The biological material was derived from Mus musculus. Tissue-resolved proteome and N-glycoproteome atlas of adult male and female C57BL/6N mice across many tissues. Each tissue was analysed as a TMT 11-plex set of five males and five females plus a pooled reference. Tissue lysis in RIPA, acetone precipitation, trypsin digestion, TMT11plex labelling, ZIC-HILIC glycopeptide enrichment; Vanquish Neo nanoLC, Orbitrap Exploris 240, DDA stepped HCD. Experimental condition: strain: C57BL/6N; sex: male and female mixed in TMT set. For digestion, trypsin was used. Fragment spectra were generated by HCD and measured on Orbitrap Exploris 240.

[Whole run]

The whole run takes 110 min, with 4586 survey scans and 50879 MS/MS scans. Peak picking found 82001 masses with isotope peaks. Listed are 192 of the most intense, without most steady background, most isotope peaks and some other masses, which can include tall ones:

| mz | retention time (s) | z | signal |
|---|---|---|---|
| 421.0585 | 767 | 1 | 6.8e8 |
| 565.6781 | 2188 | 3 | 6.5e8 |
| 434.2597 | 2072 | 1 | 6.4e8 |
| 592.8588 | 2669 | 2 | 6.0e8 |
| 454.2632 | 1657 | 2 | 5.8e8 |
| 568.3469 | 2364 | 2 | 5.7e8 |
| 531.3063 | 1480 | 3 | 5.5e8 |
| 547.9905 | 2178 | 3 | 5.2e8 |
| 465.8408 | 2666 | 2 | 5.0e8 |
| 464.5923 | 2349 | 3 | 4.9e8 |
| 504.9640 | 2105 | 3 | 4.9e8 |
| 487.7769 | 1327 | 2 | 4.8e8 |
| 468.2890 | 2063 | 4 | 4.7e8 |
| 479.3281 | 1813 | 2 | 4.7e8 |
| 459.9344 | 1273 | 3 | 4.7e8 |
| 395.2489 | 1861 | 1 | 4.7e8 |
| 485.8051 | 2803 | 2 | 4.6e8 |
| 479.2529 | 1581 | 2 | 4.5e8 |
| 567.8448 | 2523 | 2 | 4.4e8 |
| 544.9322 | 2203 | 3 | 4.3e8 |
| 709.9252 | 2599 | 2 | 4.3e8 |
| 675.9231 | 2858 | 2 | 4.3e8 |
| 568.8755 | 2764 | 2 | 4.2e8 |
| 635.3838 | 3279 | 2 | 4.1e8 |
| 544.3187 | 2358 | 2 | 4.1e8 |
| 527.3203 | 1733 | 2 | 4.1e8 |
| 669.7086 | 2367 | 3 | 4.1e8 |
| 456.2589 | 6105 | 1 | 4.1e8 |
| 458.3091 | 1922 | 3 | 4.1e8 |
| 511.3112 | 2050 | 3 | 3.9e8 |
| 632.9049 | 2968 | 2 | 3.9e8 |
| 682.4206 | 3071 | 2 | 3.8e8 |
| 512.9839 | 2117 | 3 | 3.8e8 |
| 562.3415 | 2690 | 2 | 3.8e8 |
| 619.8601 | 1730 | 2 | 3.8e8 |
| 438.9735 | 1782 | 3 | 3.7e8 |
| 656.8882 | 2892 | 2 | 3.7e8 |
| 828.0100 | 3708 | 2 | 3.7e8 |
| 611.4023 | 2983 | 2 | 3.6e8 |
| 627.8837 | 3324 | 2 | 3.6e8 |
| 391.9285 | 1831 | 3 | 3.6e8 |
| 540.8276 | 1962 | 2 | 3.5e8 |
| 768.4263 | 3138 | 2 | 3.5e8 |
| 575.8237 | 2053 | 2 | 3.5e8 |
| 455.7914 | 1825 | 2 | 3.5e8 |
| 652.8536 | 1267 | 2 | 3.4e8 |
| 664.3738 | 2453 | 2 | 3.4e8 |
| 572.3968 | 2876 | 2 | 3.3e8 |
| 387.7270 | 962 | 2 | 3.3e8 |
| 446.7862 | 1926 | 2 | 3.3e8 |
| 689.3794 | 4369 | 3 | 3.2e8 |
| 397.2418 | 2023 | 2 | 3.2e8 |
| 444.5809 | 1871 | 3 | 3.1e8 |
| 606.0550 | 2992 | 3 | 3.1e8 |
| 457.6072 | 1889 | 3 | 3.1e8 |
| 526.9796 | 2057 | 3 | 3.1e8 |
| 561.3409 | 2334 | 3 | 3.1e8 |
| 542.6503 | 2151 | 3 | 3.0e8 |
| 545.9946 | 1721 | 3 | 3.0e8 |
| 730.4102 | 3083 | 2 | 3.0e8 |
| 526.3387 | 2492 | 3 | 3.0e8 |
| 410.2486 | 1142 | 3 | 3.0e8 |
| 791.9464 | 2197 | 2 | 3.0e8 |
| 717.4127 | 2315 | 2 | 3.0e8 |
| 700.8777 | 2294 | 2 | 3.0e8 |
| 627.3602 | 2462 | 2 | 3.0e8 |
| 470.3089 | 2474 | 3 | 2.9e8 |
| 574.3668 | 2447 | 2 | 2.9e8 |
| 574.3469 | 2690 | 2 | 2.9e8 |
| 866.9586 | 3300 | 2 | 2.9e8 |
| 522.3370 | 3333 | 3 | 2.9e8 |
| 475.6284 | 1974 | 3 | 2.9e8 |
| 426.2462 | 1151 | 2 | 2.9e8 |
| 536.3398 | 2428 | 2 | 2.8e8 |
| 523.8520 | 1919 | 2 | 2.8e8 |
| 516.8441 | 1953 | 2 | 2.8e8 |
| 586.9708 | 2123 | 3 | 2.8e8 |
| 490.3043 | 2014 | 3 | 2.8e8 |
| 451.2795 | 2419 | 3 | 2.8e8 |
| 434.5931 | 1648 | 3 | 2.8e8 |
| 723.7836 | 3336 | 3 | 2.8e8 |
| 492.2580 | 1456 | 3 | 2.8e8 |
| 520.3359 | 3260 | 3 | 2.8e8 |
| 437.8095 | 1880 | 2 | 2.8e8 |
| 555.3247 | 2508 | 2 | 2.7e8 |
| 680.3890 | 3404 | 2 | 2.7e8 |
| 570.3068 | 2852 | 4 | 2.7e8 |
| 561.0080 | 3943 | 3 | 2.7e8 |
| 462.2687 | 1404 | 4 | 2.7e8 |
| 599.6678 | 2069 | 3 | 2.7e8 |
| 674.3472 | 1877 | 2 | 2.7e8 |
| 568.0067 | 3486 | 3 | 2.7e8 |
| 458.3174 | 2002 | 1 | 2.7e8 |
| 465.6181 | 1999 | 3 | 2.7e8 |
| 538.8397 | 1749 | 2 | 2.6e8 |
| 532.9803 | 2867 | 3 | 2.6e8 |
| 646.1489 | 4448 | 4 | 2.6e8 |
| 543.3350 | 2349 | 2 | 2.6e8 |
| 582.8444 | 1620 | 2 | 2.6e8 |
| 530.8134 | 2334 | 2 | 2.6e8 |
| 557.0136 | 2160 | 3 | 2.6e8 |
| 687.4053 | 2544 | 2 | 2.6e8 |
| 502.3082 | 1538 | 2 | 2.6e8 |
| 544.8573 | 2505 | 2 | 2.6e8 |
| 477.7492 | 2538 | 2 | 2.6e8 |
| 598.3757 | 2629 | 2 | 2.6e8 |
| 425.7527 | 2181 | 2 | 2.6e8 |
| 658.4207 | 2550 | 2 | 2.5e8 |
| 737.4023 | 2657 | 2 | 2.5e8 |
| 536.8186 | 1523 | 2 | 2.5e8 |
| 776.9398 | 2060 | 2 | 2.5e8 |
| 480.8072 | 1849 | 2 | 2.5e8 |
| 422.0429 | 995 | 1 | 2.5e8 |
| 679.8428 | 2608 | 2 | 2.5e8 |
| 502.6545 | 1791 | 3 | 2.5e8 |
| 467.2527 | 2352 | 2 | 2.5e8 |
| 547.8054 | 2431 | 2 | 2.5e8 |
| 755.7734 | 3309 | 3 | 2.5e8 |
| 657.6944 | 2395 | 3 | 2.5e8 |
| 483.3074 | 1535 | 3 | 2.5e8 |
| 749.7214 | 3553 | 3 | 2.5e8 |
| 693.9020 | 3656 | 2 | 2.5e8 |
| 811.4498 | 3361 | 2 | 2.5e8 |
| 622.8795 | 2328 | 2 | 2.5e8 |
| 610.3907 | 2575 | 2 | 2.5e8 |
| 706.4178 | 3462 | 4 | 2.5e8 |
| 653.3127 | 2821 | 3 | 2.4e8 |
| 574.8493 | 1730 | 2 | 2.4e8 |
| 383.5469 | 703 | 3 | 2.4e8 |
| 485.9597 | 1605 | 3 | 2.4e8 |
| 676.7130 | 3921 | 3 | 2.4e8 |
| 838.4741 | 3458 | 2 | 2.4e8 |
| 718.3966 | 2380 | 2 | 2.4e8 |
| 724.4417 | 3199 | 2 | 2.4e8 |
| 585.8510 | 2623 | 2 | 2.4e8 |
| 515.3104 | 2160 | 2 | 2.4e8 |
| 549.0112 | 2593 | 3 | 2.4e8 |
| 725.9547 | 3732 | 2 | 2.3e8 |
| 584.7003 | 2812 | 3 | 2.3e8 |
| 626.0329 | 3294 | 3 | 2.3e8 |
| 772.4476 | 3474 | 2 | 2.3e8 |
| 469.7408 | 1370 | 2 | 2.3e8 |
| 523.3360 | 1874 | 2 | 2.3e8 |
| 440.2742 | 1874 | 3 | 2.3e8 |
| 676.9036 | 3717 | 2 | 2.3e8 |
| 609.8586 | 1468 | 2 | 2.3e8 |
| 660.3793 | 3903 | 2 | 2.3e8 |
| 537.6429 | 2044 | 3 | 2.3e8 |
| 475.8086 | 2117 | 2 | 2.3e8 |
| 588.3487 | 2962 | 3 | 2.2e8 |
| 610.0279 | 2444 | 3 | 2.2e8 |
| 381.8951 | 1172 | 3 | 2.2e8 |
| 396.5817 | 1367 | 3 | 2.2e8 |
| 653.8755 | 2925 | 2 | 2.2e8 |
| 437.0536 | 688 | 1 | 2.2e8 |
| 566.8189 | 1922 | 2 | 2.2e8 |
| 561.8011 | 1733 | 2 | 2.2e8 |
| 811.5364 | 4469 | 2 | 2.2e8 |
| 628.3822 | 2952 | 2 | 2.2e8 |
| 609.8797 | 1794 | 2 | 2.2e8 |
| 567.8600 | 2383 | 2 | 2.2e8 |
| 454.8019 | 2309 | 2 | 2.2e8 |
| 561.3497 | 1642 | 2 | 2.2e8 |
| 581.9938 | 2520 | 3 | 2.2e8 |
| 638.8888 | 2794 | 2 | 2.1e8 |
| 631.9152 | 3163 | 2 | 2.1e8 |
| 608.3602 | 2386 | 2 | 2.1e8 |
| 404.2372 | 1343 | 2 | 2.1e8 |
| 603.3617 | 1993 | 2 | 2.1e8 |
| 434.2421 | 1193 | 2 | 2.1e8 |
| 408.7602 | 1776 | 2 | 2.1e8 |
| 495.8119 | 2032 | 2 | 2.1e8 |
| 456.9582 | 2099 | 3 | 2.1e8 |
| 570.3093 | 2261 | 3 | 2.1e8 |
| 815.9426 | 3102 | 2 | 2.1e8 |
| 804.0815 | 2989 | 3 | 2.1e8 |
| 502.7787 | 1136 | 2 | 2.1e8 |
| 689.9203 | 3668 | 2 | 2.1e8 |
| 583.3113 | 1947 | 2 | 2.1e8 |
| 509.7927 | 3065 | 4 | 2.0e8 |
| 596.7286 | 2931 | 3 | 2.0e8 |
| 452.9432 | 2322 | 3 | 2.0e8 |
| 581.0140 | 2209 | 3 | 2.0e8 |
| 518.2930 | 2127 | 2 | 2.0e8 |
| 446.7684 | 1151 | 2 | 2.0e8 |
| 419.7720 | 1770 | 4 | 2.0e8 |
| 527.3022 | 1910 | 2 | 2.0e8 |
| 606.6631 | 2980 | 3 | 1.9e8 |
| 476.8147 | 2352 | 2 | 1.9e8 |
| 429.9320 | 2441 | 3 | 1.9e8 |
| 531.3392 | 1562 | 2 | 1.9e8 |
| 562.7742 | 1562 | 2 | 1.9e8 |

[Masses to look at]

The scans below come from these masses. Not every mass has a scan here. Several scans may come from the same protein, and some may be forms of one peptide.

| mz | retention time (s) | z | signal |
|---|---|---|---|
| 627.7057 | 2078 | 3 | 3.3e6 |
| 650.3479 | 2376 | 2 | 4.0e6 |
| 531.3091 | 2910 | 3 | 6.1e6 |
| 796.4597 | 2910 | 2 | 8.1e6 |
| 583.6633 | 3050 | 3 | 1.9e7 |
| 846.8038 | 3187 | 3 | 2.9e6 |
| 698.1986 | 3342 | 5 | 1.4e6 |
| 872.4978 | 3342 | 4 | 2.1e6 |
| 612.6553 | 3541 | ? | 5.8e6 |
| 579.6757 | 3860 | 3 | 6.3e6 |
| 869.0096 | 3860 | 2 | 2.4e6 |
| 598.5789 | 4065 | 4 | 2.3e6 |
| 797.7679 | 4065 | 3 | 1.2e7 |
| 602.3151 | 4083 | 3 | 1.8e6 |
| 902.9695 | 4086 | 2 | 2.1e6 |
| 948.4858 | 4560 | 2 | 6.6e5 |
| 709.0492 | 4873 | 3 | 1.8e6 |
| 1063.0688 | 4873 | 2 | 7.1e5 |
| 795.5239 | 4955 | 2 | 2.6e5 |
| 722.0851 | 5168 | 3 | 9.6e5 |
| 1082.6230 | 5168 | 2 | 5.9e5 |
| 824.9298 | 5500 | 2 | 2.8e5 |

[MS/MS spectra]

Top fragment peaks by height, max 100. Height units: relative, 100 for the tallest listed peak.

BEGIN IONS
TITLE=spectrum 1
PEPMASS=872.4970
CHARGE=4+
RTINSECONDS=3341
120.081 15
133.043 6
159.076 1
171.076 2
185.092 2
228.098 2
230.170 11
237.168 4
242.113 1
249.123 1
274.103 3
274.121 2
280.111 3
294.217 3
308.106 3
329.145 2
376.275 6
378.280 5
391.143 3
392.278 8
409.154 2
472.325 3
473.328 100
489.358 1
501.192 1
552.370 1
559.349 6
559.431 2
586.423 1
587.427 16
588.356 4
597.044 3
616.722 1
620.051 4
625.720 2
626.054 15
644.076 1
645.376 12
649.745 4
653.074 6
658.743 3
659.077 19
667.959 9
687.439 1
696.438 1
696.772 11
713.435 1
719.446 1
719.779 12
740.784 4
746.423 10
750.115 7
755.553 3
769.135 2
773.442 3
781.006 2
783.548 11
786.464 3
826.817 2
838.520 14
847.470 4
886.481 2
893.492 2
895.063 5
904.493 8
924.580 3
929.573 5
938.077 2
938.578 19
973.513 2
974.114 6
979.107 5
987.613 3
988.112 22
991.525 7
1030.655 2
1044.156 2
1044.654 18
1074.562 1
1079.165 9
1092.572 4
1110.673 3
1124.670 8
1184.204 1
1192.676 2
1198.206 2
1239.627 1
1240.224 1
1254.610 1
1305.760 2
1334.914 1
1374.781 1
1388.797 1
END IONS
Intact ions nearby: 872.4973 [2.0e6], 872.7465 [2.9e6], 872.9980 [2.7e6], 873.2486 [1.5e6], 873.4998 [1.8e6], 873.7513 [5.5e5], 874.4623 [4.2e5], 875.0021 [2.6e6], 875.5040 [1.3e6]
Peptide call: (tmt)-K(tmt)PVPPK(tmt)PEDLSVIC(cam)FTSGTTGDPK(tmt)
Confidence: 99%
Protein: Long-chain-fatty-acid--CoA ligase 5 (Acsl5, Q8JZR0)
Annotated peaks:
473.328 y2
988.112 b12(2+)
938.578 b11(2+)
659.077 b12(3+)
1044.654 b13(2+)
587.427 b1
626.054 b11(3+)
120.081 imm. F
838.520 b9(2+)
645.376 y4
696.772 b13(3+)
783.548 b3
230.170 intact tag
746.423 y5
667.959 b6(2+)
1124.670 b14(2+)
392.278 b3(2+)
904.493 y7
991.525 y8
750.115 b14(3+)
559.349 b9(3+)
376.275 y1
133.043 imm. C(cam)
929.573 b11-18(2+)
895.063 b10(2+)
979.107 b12-18(2+)
1092.572 y9
237.168 y2(2+)
847.470 y6
588.356 y3
294.217 b1(2+)
280.111 int(C(cam)F-28)
391.143 int(C(cam)FT-18)
597.044 b10(3+)
755.553 a3
274.103 int(TGD)
308.106 int(C(cam)F)
781.006 b8(2+)
559.431 a1
409.154 int(C(cam)FT)
274.121 int(IC(cam))
973.513 y8-18
893.492 int(PPK(tmt)PED)
1198.206 b15(2+)
886.481 y7-18
159.076 int(GT)
1334.914 b6
1074.562 y9-18
1240.224 b16-17(2+)
249.123 int(FT)
552.370 int(PPK(tmt))

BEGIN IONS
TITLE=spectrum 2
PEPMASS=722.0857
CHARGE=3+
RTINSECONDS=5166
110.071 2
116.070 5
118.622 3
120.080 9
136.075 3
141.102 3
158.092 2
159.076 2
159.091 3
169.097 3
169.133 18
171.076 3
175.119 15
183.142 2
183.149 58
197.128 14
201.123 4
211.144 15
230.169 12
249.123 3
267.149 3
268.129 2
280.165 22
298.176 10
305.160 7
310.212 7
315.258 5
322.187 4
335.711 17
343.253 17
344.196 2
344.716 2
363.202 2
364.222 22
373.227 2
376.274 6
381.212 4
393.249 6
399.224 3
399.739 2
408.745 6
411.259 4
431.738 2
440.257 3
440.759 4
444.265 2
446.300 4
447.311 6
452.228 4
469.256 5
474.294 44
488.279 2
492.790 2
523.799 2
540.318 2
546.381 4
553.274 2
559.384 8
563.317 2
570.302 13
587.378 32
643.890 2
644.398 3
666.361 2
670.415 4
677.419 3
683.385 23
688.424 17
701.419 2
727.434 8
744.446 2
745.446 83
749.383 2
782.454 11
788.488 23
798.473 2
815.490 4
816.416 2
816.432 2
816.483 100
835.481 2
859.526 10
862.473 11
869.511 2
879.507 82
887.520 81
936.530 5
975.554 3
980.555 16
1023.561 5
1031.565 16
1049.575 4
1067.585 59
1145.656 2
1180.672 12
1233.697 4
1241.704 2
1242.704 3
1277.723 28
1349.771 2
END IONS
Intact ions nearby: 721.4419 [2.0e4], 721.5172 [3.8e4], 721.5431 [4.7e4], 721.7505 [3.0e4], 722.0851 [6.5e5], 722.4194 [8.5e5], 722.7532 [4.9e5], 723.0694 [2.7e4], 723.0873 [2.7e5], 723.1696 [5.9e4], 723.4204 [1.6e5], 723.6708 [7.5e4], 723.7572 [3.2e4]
Peptide call: (tmt)-LMITGAAPISTPVLTFFR
Confidence: 99%
Protein: Long-chain-fatty-acid--CoA ligase 5 (Acsl5, Q8JZR0)
Annotated peaks:
816.483 b6
745.446 b5
879.507 y7
887.520 b7
1067.585 y9
183.149 int(PI-28)
474.294 b2
587.378 b3
1277.723 y11
788.488 a6
683.385 y5
280.165 int(PIS-18)
169.133 int(PV-28)
343.253 b1
688.424 b4
980.555 y8
211.144 int(PI)
175.119 y1
197.128 int(PV)
570.302 y4
1180.672 y10
230.169 intact tag
862.473 y7-17
782.454 y6
298.176 int(PIS)
859.526 a7
120.080 imm. F
727.434 b5-18
559.384 a3
305.160 y2-17
310.212 int(PVL)
315.258 a1
469.256 y3
411.259 int(TPVL)
446.300 a2
452.228 y3-17
670.415 b4-18
322.187 y2
201.123 int(IS)
1049.575 y9-18
440.257 y7(2+)
141.102 int(AP-28)
169.097 int(AP)
249.123 int(TF)
399.224 int(PIST)
798.473 b6-18
158.092 y1-17
159.076 int(TG)
553.274 y4-17
666.361 y5-17
869.511 b7-18

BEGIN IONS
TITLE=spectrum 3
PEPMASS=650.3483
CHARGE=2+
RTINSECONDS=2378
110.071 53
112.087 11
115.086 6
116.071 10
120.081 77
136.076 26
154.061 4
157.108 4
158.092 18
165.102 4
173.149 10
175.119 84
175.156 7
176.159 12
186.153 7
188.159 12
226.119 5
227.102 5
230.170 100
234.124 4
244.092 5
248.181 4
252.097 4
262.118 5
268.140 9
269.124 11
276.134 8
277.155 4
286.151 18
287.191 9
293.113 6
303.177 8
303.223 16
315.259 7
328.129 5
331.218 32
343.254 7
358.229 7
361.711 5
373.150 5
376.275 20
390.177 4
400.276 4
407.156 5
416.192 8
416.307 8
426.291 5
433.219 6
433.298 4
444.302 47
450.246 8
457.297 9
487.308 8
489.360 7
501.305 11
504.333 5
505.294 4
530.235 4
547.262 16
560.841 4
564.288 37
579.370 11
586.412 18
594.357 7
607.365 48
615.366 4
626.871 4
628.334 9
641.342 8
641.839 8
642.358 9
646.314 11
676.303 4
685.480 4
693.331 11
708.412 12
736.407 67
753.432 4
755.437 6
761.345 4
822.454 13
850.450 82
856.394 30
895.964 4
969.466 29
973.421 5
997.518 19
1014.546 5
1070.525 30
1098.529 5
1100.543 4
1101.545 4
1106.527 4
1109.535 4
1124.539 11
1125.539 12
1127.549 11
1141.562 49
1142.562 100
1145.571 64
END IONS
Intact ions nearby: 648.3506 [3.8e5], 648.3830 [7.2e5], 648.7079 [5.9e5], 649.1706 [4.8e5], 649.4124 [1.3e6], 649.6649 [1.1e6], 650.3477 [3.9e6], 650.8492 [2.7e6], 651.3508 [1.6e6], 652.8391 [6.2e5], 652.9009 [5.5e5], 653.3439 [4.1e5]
Peptide call: (tmt)-TLYENFQR
Confidence: 99%
Protein: Long-chain-fatty-acid--CoA ligase 5 (Acsl5, Q8JZR0)
Annotated peaks:
230.170 intact tag
175.119 y1
850.450 b5
120.081 imm. F
736.407 b4
607.365 b3
444.302 b2
564.288 y4
331.218 b1
856.394 y6
136.076 imm. Y
997.518 b6
158.092 y1-17
286.151 y2-17
303.223 a1
547.262 y4-17
822.454 a5
708.412 a4
579.370 a3
693.331 y5
112.087 imm. R-17
303.177 y2
641.839 p-17(2+)
276.134 int(FQ)
450.246 y3
416.307 a2
641.342 p-18(2+)
433.219 y3-17
293.113 int(YE)
407.156 int(YEN)
426.291 b2-18
262.118 int(NF)
244.092 int(EN)
157.108 y1-18
277.155 int(LY)
234.124 int(NF-28)
390.177 int(NFQ)
676.303 y5-17

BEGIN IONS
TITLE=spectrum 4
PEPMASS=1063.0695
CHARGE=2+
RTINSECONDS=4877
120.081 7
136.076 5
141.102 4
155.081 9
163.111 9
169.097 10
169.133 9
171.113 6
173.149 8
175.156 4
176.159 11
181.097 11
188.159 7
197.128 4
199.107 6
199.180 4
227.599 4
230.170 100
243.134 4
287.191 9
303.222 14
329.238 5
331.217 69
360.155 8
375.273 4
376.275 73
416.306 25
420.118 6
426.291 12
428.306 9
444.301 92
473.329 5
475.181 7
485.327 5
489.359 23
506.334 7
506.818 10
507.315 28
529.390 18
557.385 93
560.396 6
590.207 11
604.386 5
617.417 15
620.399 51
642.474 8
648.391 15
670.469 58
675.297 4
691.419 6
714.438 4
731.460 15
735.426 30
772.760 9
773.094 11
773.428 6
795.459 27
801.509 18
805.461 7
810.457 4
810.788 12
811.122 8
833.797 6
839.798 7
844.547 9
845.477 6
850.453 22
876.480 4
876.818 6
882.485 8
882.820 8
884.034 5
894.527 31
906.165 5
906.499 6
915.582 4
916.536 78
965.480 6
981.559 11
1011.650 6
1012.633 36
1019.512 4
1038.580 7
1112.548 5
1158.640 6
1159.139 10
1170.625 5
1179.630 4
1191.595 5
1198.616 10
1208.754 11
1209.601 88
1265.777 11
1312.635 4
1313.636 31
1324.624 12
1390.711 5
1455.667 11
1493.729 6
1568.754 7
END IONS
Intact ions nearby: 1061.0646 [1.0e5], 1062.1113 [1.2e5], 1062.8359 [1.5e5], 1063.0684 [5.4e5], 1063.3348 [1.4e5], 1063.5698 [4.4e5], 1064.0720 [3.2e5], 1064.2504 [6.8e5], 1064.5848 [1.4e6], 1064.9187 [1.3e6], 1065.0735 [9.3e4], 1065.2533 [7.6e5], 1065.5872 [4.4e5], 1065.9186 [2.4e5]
Peptide call: (tmt)-TIILMDPFDDDLMK(tmt)
Confidence: 99%
Protein: Long-chain-fatty-acid--CoA ligase 5 (Acsl5, Q8JZR0)
Annotated peaks:
230.170 intact tag
557.385 b3
444.301 b2
1209.601 y8
916.536 b6
376.275 y1
331.217 b1
670.469 b4
620.399 y3
735.426 y4
507.315 y2
416.306 a2
850.453 y5
529.390 a3
801.509 b5
303.222 a1
426.291 b2-18
1324.624 y9
590.207 int(PFDDD)
1455.667 y10
642.474 a4
360.155 int(LMD)
475.181 int(DPFD)
1568.754 y11
120.081 imm. F
965.480 y6
1390.711 b10
1191.595 y8-18
1112.548 y7

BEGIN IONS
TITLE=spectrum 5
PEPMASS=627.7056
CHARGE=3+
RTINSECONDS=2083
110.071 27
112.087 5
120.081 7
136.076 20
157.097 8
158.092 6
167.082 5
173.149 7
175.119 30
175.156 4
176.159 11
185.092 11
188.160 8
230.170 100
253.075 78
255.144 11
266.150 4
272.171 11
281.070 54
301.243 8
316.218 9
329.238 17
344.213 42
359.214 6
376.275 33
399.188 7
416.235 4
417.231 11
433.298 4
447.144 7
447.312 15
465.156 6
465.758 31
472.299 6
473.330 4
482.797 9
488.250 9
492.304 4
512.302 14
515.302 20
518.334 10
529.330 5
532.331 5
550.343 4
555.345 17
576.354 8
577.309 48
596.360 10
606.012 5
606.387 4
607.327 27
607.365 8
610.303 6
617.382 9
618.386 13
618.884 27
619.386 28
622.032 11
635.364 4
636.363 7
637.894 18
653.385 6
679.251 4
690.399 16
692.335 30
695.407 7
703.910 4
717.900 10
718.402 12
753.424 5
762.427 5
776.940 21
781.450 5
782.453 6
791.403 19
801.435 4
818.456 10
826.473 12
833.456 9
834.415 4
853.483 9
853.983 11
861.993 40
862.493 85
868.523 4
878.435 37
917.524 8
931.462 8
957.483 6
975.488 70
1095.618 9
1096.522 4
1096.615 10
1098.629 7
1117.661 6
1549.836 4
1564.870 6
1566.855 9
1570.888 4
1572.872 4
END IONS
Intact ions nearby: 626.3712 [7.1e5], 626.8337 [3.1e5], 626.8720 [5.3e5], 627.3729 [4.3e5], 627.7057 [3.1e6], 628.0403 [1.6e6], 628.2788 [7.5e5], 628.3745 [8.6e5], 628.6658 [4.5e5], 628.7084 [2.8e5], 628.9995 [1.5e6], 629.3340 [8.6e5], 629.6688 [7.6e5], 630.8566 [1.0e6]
Peptide call: (tmt)-VYDK(tmt)VQNEAK(tmt)
Confidence: 99%
Protein: Long-chain-fatty-acid--CoA ligase 5 (Acsl5, Q8JZR0)
Annotated peaks:
230.170 intact tag
376.275 y1
607.327 b3
776.940 y9(2+)
136.076 imm. Y
637.894 y7(2+)
329.238 b1
690.399 y4
447.312 y2
718.402 b8(2+) isotope
622.032 p-17(3+)
818.456 y5
596.360 b6(2+)
717.900 b8(2+)
482.797 b4(2+)
301.243 a1
917.524 y6
576.354 y3
695.407 y8(2+)
653.385 b7(2+)
753.424 b9(2+)
532.331 b5(2+)
492.304 b2
801.435 y5-17

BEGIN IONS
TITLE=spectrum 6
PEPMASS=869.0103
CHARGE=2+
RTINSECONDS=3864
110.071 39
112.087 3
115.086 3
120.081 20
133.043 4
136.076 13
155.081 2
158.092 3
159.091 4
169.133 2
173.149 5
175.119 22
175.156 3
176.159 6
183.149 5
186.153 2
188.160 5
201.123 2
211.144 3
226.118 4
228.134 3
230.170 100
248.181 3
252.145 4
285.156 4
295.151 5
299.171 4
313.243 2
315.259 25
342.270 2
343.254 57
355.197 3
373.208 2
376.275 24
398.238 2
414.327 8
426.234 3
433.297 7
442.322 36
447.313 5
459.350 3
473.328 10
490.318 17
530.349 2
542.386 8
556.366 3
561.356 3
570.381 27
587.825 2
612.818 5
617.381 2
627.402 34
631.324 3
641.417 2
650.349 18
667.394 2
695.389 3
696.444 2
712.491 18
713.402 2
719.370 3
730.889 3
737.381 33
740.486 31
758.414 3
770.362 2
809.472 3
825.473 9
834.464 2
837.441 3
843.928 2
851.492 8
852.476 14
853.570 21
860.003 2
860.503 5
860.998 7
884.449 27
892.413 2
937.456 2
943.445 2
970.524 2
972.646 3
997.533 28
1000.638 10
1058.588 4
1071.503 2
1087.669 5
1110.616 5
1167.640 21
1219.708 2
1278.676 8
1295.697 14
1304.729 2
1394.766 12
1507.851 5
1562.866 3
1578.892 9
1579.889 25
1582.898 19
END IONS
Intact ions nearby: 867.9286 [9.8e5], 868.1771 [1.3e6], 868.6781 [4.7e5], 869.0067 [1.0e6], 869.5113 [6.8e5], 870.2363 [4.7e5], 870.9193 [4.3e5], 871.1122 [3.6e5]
Peptide call: (tmt)-LVQGILFSC(cam)GGK(tmt)
Confidence: 99%
Protein: Long-chain-fatty-acid--CoA ligase 5 (Acsl5, Q8JZR0)
Annotated peaks:
230.170 intact tag
343.254 b1
442.322 b2
627.402 b4
737.381 y5
740.486 b5
997.533 y7
884.449 y6
570.381 b3
315.259 a1
376.275 y1
1167.640 y9
853.570 b6
120.081 imm. F
712.491 a5
650.349 y4
490.318 y3
1295.697 y10
1394.766 y11
1000.638 b7
1278.676 y10-17
414.327 a2
542.386 a3
860.998 p-17(2+) isotope
433.297 y2
1110.616 y8
1087.669 b8
860.503 p-17(2+)
285.156 int(VQG)
133.043 imm. C(cam)
299.171 int(QGI)
719.370 y5-18
228.134 int(VQ)
972.646 a7
860.003 p-18(2+)
1304.729 b10
398.238 int(VQGI)

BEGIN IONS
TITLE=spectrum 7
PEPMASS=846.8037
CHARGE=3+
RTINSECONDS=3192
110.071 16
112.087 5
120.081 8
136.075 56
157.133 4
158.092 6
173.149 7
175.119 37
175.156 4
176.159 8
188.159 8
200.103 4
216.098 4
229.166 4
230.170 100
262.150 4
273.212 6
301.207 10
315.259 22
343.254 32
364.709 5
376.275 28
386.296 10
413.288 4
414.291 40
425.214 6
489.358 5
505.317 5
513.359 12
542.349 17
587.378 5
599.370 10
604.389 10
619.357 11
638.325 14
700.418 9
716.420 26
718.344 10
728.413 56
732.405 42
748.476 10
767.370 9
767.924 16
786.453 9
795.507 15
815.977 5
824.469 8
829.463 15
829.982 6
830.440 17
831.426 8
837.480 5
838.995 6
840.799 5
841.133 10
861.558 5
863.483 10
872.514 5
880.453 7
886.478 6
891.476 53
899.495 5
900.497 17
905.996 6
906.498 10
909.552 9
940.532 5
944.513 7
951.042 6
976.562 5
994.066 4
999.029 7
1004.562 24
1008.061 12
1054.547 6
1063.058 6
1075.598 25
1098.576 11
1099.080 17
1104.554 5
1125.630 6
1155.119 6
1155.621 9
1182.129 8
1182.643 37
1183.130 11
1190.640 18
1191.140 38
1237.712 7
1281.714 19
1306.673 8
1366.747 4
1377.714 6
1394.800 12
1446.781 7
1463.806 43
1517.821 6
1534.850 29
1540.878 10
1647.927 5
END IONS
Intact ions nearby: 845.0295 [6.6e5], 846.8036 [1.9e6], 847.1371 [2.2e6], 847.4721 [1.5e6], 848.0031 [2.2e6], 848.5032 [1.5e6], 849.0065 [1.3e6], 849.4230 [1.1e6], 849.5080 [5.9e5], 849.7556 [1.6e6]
Peptide call: (tmt)-LAQGEYIAPEK(tmt)IENVYSR
Confidence: 99%
Protein: Long-chain-fatty-acid--CoA ligase 5 (Acsl5, Q8JZR0)
Annotated peaks:
230.170 intact tag
136.075 imm. Y
728.413 b5
891.476 b6
1463.806 y10
732.405 y10(2+)
414.291 b2
175.119 y1
1182.643 b17(2+)
343.254 b1
1534.850 y11
1075.598 b8
1004.562 b7
315.259 a1
1099.080 y17(2+) isotope
542.349 b3
767.924 y11(2+)
638.325 y5
1008.061 b14(2+)
1098.576 y17(2+)
619.357 y8(2+)
599.370 b4
863.483 a6
386.296 a2
841.133 p-17(3+)
906.498 y13(2+) isotope
700.418 a5
1155.621 b9-17
767.370 y6
824.469 y12(2+)
1446.781 y10-17
880.453 y7
999.029 y15(2+)
1237.712 y8
425.214 y3
951.042 b13(2+)
1054.547 y16-17(2+)
1517.821 y11-17
905.996 y13(2+)
829.982 b11(2+)
1063.058 y16(2+)
158.092 y1-17
940.532 int(PEK(tmt)IEN)
112.087 imm. R-17
976.562 a7
1647.927 y12
840.799 p-18(3+)
262.150 y2
200.103 int(AQ)
1366.747 y9

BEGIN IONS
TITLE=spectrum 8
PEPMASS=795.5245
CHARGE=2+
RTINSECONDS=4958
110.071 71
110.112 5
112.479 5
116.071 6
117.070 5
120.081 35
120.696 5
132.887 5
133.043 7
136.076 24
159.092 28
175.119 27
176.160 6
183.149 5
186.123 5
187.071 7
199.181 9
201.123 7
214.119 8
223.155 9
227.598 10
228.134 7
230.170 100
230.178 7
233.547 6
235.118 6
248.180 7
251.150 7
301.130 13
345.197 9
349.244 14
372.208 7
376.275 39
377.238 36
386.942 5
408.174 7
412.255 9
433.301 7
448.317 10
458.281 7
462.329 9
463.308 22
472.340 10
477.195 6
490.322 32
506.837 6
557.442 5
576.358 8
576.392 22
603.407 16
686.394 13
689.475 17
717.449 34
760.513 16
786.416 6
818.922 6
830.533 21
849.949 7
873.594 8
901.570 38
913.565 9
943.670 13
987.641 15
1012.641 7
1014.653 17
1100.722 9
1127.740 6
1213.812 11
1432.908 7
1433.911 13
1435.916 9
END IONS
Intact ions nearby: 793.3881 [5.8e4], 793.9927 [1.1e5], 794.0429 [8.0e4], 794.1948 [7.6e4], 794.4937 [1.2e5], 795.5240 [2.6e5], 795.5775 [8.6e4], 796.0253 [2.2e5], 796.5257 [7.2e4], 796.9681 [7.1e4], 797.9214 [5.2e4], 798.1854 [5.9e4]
Peptide call: (tmt)-FLLNLAIISK(tmt)
Confidence: 99%
Protein: Long-chain-fatty-acid--CoA ligase 5 (Acsl5, Q8JZR0)
Annotated peaks:
230.170 intact tag
376.275 y1
901.570 b6
377.238 b1
120.081 imm. F
717.449 b4
490.322 b2
463.308 y2
576.392 y3
830.533 b5
1014.653 b7
689.475 y4
760.513 y5
603.407 b3
987.641 y7
349.244 a1
1213.812 y9
462.329 a2
412.255 int(LNLA)
1100.722 y8
873.594 y6
201.123 int(IS)
228.134 int(LN)
1127.740 b8

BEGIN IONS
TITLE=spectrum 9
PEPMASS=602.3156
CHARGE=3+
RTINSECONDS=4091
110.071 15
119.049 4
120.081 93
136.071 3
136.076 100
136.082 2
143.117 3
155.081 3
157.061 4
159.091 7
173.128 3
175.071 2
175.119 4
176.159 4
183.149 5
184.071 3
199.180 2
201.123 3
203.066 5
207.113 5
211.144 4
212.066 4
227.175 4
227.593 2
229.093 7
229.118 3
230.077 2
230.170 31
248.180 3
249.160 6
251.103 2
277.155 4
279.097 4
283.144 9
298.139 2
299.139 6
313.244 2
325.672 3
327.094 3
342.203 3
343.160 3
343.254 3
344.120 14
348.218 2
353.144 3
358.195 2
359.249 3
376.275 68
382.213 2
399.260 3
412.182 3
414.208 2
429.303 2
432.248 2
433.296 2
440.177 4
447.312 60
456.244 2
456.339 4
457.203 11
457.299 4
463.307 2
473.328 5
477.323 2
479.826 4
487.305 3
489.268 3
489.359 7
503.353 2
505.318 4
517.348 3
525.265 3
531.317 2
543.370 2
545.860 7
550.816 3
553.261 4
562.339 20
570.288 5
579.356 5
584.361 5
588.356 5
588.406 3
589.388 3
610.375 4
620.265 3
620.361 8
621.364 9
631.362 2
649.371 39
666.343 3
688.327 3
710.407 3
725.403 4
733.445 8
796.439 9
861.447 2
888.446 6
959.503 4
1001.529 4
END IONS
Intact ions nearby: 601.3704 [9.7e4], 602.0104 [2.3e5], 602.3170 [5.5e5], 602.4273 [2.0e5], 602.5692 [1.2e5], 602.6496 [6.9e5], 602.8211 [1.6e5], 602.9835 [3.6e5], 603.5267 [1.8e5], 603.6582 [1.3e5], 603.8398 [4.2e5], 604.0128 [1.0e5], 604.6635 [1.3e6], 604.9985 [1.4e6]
Peptide call: NNDLILYYFSDAK(tmt)
Confidence: 99%
Protein: Long-chain-fatty-acid--CoA ligase 5 (Acsl5, Q8JZR0)
Annotated peaks:
136.076 imm. Y
120.081 imm. F
376.275 y1
447.312 y2
649.371 y4
230.170 intact tag
562.339 y3
344.120 b3
457.203 b4
796.439 y5
229.093 b2
249.160 int(LY-28)
570.288 b5
203.066 int(SD)
277.155 int(LY)
227.175 int(LI)
553.261 b5-17
212.066 b2-17
959.503 y6
440.177 b4-17
201.123 int(DL-28)
327.094 b3-17
229.118 int(DL)
343.160 int(NDL)
666.343 b6-17
342.203 int(DLI)
359.249 y1-17
230.077 int(ND)
456.244 int(NDLI)
429.303 y2-18
175.071 int(SD-28)
199.180 int(LI-28)
631.362 y4-18

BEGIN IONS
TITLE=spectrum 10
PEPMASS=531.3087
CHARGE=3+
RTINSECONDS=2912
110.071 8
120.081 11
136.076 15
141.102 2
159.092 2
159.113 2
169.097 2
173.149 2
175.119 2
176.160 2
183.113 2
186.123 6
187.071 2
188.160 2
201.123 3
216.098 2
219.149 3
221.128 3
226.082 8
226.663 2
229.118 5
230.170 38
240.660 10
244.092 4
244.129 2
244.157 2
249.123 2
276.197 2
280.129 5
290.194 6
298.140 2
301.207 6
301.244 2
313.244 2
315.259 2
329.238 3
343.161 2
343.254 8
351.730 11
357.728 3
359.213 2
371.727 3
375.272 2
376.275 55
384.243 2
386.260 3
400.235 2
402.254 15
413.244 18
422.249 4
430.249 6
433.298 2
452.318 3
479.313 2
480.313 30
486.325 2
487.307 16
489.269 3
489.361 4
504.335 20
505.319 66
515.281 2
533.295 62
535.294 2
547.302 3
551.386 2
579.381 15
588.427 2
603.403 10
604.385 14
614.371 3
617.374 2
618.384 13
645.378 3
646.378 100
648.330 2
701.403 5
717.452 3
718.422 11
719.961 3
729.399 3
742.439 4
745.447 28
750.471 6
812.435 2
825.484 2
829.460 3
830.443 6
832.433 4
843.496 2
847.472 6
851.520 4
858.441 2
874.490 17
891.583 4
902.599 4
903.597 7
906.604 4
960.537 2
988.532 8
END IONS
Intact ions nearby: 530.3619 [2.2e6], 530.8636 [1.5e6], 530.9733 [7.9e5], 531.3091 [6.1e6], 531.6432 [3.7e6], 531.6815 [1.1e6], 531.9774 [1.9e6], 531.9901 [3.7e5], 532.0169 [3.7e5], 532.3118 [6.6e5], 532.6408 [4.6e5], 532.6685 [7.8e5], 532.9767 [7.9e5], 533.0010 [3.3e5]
Peptide call: (tmt)-ATMLVENVEK(tmt)
Confidence: 99%
Protein: Long-chain-fatty-acid--CoA ligase 5 (Acsl5, Q8JZR0)
Annotated peaks:
646.378 b4
505.319 y2
533.295 b3
376.275 y1
230.170 intact tag
745.447 b5
874.490 b6
487.307 y2-18
402.254 b2
604.385 y3
618.384 a4
718.422 y4
988.532 b7
226.082 int(EN-18)
830.443 y5-17
847.472 y5
301.207 b1
229.118 int(VE)
701.403 y4-17
244.092 int(EN)
717.452 a5
201.123 int(VE-28)
829.460 y5-18
244.157 y2-18(2+)
343.161 int(VEN)
515.281 b3-18
384.243 b2-18
960.537 a7
216.098 int(EN-28)

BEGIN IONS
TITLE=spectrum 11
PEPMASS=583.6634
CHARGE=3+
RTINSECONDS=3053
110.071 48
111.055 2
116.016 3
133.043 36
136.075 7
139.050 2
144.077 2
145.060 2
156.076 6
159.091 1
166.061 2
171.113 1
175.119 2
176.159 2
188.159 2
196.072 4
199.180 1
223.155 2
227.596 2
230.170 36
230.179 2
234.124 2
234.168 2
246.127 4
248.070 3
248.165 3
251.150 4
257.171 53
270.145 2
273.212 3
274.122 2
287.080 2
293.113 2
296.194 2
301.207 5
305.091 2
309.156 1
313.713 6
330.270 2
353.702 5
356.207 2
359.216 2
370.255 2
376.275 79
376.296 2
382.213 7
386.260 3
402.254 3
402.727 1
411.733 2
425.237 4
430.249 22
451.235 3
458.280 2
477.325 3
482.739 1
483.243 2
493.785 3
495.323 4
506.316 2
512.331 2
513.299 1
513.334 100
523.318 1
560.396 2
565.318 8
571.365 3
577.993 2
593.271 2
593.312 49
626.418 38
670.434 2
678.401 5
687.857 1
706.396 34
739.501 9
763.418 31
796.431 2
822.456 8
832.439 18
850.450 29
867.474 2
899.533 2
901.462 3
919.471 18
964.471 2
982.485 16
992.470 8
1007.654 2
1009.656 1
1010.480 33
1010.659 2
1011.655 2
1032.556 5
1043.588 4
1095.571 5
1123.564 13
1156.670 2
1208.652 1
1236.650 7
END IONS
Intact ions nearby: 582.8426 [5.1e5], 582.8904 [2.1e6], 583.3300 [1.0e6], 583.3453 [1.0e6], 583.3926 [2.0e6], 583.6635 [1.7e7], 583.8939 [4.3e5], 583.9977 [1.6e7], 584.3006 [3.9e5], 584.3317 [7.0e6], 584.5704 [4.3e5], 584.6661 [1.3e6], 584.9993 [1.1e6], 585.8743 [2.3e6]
Peptide call: (tmt)-AEYLGSC(cam)LLHK(tmt)
Confidence: 99%
Protein: Long-chain-fatty-acid--CoA ligase 5 (Acsl5, Q8JZR0)
Annotated peaks:
513.334 y2
376.275 y1
257.171 y2(2+)
593.312 b3
110.071 imm. H
626.418 y3
230.170 intact tag
133.043 imm. C(cam)
706.396 b4
1010.480 b7
763.418 b5
850.450 b6
430.249 b2
832.439 b6-18
982.485 a7
1123.564 b8
739.501 y4
992.470 b7-18
565.318 a3
822.456 a6
136.075 imm. Y
1236.650 b9
313.713 y3(2+)
678.401 a4
301.207 b1
1095.571 a8
246.127 int(C(cam)L-28)
1043.588 y7
495.323 y2-18
251.150 int(LH)
248.070 int(SC(cam))
493.785 y6(2+)
273.212 a1
402.254 a2
899.533 y5
223.155 int(LH-28)
577.993 p-17(3+)
305.091 int(GSC(cam))
274.122 int(C(cam)L)
1156.670 y8
287.080 int(GSC(cam)-18)
370.255 y4(2+)
145.060 int(GS)
293.113 int(EY)
1208.652 a9
171.113 int(LG)

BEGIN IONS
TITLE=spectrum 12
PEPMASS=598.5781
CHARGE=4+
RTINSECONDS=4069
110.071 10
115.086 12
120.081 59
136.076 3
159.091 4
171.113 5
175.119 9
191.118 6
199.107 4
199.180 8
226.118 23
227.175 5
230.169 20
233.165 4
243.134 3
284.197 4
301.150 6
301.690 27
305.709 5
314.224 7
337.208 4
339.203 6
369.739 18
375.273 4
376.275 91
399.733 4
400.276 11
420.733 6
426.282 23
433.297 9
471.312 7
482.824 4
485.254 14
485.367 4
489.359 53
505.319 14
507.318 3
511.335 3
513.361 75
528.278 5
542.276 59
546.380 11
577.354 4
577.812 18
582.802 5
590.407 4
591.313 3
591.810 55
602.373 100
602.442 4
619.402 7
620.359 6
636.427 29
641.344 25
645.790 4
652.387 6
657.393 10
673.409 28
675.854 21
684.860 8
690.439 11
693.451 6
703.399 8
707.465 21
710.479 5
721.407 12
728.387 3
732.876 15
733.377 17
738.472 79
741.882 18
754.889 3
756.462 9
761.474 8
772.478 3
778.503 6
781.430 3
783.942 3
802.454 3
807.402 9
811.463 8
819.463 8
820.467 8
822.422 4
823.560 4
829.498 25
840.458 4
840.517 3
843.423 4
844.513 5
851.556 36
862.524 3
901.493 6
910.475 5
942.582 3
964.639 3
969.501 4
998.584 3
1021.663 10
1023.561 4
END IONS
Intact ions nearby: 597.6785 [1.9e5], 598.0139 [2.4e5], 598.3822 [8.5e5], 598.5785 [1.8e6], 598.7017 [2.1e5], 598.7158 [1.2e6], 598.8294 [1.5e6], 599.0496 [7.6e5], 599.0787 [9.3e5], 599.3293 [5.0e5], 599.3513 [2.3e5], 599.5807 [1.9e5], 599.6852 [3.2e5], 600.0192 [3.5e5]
Peptide call: (tmt)-GAMLTHENVVSNMAAFLK(tmt)
Confidence: 98%
Protein: Long-chain-fatty-acid--CoA ligase 5 (Acsl5, Q8JZR0)
Annotated peaks:
376.275 y1
120.081 imm. F
542.276 b8(2+)
591.810 b9(2+)
489.359 y2
636.427 y3
641.344 b10(2+)
675.854 b11-18(2+)
707.465 y4
230.169 intact tag
741.882 b12(2+)
733.377 b12-18(2+) isotope
732.876 b12-18(2+)
485.254 b7(2+)
690.439 y4-17
110.071 imm. H
807.402 b13(2+)
703.399 b5
684.860 b11(2+)
761.474 y5-17
619.402 y3-17
420.733 b6(2+)
301.150 int(VSN)
778.503 y5
582.802 b9-18(2+)
969.501 b7
840.458 b6
Another precursor seems to contribute: (tmt)-GALWVLEQLRPER/3 at m/z 599.35, with y1 175.119, b3 471.312, b4 657.393, b5 756.462, b7 998.584

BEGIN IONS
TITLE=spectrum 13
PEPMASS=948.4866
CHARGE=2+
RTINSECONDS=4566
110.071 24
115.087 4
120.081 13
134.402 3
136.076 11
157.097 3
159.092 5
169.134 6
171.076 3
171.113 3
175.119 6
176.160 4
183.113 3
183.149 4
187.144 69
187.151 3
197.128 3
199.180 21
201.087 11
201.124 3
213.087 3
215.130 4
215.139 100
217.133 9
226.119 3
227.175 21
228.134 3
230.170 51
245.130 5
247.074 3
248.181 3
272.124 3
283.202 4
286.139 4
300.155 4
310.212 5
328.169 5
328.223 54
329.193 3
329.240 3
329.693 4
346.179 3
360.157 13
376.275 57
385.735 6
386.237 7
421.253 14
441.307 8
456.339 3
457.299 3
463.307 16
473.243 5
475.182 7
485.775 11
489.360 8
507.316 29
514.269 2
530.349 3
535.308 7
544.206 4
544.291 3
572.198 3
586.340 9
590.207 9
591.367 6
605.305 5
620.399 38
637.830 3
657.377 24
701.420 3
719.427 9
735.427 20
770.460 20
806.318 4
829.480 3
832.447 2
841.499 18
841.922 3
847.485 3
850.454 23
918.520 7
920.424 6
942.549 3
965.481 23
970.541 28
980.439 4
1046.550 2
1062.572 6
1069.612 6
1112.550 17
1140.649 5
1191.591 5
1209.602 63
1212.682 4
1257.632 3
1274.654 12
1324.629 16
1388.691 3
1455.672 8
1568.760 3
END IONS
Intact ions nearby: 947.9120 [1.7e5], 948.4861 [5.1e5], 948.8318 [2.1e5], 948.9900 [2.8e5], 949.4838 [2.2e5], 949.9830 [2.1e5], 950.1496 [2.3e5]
Relative to scan 4, this peptide measures about 229.17 Da lighter. Shared peaks include scan 4's y4, y5, y6, y7, y8, y9, y10 and y11. Shifted by that mass: that scan's b2 to 215.139, b3 to 328.223, b4 to 441.307.
Peptide call: TIILMDPFDDDLMK(tmt)
Confidence: 99%
Protein: Long-chain-fatty-acid--CoA ligase 5 (Acsl5, Q8JZR0)
Annotated peaks:
215.139 b2
187.144 a2
1209.602 y8
376.275 y1
328.223 b3
230.170 intact tag
620.399 y3
507.316 y2
850.454 y5
965.481 y6
199.180 int(II-28)
227.175 int(II)
735.427 y4
1112.550 y7
1324.629 y9
360.157 int(LMD)
120.081 imm. F
590.207 int(PFDDD)
1455.672 y10
441.307 b4
475.182 int(DPFD)
310.212 b3-18
245.130 int(LM)
605.305 y8(2+)
473.243 int(ILMD)
1191.591 y8-18
247.074 int(MD)
1568.760 y11
197.128 b2-18
213.087 int(DP)
832.447 y5-18

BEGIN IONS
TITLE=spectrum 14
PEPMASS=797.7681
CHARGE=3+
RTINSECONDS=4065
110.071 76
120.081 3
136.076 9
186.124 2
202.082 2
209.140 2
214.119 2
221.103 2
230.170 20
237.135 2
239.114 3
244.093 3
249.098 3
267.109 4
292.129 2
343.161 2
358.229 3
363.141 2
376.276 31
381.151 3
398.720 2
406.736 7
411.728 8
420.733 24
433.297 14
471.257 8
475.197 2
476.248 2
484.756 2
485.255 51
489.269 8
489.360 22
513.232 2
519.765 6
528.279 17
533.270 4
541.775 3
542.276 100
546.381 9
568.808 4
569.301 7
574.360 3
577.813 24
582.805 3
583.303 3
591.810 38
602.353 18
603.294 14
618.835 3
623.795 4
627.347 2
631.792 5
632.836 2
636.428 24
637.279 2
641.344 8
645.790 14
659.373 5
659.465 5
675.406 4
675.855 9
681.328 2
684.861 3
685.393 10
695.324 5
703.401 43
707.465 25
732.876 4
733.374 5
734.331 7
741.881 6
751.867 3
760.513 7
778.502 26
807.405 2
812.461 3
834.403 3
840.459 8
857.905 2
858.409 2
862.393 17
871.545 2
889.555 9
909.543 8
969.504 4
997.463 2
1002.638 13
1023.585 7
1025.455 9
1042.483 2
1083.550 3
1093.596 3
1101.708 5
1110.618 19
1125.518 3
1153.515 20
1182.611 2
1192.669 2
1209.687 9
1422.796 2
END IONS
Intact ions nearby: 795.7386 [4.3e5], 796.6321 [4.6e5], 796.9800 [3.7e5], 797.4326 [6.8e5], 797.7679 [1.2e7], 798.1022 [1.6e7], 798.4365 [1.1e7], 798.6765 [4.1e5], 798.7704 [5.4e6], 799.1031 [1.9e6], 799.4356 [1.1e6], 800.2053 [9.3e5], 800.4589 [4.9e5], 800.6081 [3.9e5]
The same neutral mass as scan 12, in a different charge state and at about the same time. The peaks in common include scan 12's b11(2+), b12(2+), b13(2+), y1, y2, y3, y4 and y5.
Peptide call: (tmt)-GAMLTHENVVSNMAAFLK(tmt)
Confidence: 99%
Protein: Long-chain-fatty-acid--CoA ligase 5 (Acsl5, Q8JZR0)
Annotated peaks:
542.276 b8(2+)
110.071 imm. H
485.255 b7(2+)
703.401 b5
591.810 b9(2+)
376.276 y1
778.502 y5
707.465 y4
420.733 b6(2+)
636.428 y3
489.360 y2
230.170 intact tag
1110.618 y8
602.353 b4
685.393 b5-18
1209.687 y9
675.855 b11-18(2+)
909.543 y6
641.344 b10(2+)
489.269 b3
471.257 b3-18
411.728 b6-18(2+)
840.459 b6
1023.585 y7
741.881 b12(2+)
733.374 b12-17(2+)
533.270 b8-18(2+)
969.504 b7
675.406 a5
732.876 b12-18(2+)
267.109 int(HE)
583.303 b9-17(2+)
1083.550 b8
582.805 b9-18(2+)
812.461 a6
834.403 b14-17(2+)
249.098 int(HE-18)
244.093 int(EN)
684.861 b11(2+)
120.081 imm. F
358.229 b2
574.360 a4
381.151 int(HEN)
239.114 int(TH)
1093.596 y8-17
221.103 int(TH-18)
214.119 int(NV)
343.161 int(ENV)
632.836 b10-17(2+)
476.248 b7-18(2+)
202.082 int(SN)
807.405 b13(2+)
1182.611 b9
1192.669 y9-17
363.141 int(HEN-18)
1422.796 y11
186.124 int(NV-28)

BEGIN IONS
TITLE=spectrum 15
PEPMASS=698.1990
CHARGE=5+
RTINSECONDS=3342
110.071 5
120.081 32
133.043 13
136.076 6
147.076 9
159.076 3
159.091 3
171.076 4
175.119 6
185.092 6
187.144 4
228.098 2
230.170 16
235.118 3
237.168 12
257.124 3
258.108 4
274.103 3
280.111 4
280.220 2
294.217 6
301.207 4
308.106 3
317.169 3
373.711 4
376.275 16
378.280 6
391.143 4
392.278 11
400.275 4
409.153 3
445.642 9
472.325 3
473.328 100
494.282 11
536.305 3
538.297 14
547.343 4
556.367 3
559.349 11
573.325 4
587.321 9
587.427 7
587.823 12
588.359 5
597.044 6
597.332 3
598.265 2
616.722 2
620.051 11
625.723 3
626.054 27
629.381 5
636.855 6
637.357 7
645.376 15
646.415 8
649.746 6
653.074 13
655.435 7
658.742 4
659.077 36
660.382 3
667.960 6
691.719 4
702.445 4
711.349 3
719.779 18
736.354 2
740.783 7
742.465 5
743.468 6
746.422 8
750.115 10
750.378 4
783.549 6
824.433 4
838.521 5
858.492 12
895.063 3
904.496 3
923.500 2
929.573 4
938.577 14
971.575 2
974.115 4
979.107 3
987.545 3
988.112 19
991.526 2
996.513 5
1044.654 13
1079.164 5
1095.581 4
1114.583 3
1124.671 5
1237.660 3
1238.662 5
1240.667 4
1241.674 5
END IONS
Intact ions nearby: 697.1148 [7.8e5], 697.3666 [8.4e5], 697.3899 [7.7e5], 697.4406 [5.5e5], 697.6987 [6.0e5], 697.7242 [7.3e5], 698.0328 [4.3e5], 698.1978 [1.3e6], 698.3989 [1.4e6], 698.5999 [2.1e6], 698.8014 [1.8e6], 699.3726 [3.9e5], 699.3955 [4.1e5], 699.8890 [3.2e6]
Same neutral mass as scan 1, at another charge and at about the same time. Recurring here: scan 1's y1, y2, y2(2+), y3, y4, y5, y7 and y8.
Peptide call: (tmt)-K(tmt)PVPPK(tmt)PEDLSVIC(cam)FTSGTTGDPK(tmt)
Confidence: 99%
Protein: Long-chain-fatty-acid--CoA ligase 5 (Acsl5, Q8JZR0)
Annotated peaks:
473.328 y2
659.077 b12(3+)
120.081 imm. F
626.054 b11(3+)
988.112 b12(2+)
376.275 y1
230.170 intact tag
645.376 y4
938.577 b11(2+)
133.043 imm. C(cam)
1044.654 b13(2+)
237.168 y2(2+)
392.278 b3(2+)
559.349 b9(3+)
750.115 b14(3+)
445.642 b6(3+)
746.422 y5
587.427 b1
597.044 b10(3+)
667.960 b6(2+)
294.217 b1(2+)
783.549 b3
588.359 y3
838.521 b9(2+)
1124.671 b14(2+)
391.143 int(C(cam)FT-18)
280.111 int(C(cam)F-28)
929.573 b11-18(2+)
274.103 int(TGD)
159.076 int(GT)
409.153 int(C(cam)FT)
904.496 y7
979.107 b12-18(2+)
895.063 b10(2+)
308.106 int(C(cam)F)
991.526 y8

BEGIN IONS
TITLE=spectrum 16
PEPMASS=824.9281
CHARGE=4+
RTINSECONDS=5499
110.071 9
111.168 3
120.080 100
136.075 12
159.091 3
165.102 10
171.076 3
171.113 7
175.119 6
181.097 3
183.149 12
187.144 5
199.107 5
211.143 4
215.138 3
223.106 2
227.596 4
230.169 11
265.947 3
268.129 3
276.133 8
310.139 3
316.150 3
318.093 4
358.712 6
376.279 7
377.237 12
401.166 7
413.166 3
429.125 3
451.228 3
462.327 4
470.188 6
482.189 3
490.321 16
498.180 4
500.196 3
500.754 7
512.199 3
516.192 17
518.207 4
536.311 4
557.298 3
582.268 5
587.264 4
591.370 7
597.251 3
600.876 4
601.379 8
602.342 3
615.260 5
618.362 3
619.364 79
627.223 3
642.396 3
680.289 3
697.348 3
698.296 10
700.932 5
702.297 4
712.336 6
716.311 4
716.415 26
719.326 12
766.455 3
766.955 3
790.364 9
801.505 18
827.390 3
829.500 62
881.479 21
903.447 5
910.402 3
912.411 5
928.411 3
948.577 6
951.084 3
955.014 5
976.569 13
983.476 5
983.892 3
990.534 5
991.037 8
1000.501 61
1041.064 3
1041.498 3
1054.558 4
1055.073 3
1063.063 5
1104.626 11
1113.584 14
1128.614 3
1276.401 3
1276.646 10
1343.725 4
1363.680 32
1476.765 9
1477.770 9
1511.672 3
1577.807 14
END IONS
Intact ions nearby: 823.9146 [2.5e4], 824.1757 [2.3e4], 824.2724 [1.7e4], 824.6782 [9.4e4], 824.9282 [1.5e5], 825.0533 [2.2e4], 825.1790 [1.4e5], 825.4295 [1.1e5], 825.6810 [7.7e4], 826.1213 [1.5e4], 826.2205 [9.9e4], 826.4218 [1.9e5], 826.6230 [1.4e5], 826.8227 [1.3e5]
Peptide call: (tmt)-FLEPIFQPTSDDVTISYLPLAHMFER at M+1
Confidence: 99%
Protein: Long-chain-fatty-acid--CoA ligase 5 (Acsl5, Q8JZR0)
Annotated peaks:
120.080 imm. F
619.364 b3
829.500 b5
1000.501 y8
1363.680 y11
716.415 b4
801.505 a5
516.192 int(PTSDD)
490.321 b2
1113.584 y9
1577.807 y13
976.569 b6
719.326 y5
136.075 imm. Y
183.149 int(PI-28)
377.237 b1
1104.626 b7
230.169 intact tag
1276.646 y10
110.071 imm. H
790.364 y6
1477.770 y12 isotope
1476.765 y12
276.133 int(FQ)
500.754 y8(2+)
591.370 a3
171.113 int(PT-28)
401.166 int(PTSD)
948.577 a6
175.119 y1
615.260 int(PTSDDV)
983.476 y8-17
199.107 int(PT)
187.144 int(TI-28)
903.447 y7
582.268 y4
462.327 a2
318.093 int(SDD)
702.297 y5-17
211.143 int(PI)
181.097 int(PT-18)
215.138 int(TI)
557.298 y9(2+)
451.228 y3
697.348 int(PLAHMF)
316.150 int(DVT)

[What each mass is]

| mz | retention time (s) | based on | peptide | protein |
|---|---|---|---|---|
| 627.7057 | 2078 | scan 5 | (tmt)-VYDK(tmt)VQNEAK(tmt) | Acsl5 |
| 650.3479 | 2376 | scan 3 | (tmt)-TLYENFQR | Acsl5 |
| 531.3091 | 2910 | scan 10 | (tmt)-ATMLVENVEK(tmt) | Acsl5 |
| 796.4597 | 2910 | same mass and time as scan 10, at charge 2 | (tmt)-ATMLVENVEK(tmt) | Acsl5 |
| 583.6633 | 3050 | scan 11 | (tmt)-AEYLGSC(cam)LLHK(tmt) | Acsl5 |
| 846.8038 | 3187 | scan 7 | (tmt)-LAQGEYIAPEK(tmt)IENVYSR | Acsl5 |
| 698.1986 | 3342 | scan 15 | (tmt)-K(tmt)PVPPK(tmt)PEDLSVIC(cam)FTSGTTGDPK(tmt) | Acsl5 |
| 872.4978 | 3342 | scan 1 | (tmt)-K(tmt)PVPPK(tmt)PEDLSVIC(cam)FTSGTTGDPK(tmt) | Acsl5 |
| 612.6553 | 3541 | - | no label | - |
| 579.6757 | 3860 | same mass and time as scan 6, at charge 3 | (tmt)-LVQGILFSC(cam)GGK(tmt) | Acsl5 |
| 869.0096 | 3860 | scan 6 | (tmt)-LVQGILFSC(cam)GGK(tmt) | Acsl5 |
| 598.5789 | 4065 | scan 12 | (tmt)-GAMLTHENVVSNMAAFLK(tmt) | Acsl5 |
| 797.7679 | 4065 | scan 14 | (tmt)-GAMLTHENVVSNMAAFLK(tmt) | Acsl5 |
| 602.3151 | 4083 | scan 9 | NNDLILYYFSDAK(tmt) | Acsl5 |
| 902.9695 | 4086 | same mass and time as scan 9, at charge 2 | NNDLILYYFSDAK(tmt) | Acsl5 |
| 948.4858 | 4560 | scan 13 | TIILMDPFDDDLMK(tmt) | Acsl5 |
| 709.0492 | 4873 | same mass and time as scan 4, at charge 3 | (tmt)-TIILMDPFDDDLMK(tmt) | Acsl5 |
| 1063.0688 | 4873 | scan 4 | (tmt)-TIILMDPFDDDLMK(tmt) | Acsl5 |
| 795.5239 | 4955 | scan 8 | (tmt)-FLLNLAIISK(tmt) | Acsl5 |
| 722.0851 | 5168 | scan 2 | (tmt)-LMITGAAPISTPVLTFFR | Acsl5 |
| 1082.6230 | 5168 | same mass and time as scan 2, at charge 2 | (tmt)-LMITGAAPISTPVLTFFR | Acsl5 |
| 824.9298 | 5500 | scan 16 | (tmt)-FLEPIFQPTSDDVTISYLPLAHMFER at M+1 | Acsl5 |

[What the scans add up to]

- Scans 1, 2, 3, 4, 5, 6, 7, 8, 9, 10, 11, 12, 13, 14, 15 and 16: 13 peptides of Long-chain-fatty-acid--CoA ligase 5 (Acsl5, Q8JZR0). These scans cover residues 63-83, 115-125, 191-200, 208-221, 246-325, 358-367, 373-382, 415-432 and 547-564 of its 683 residues.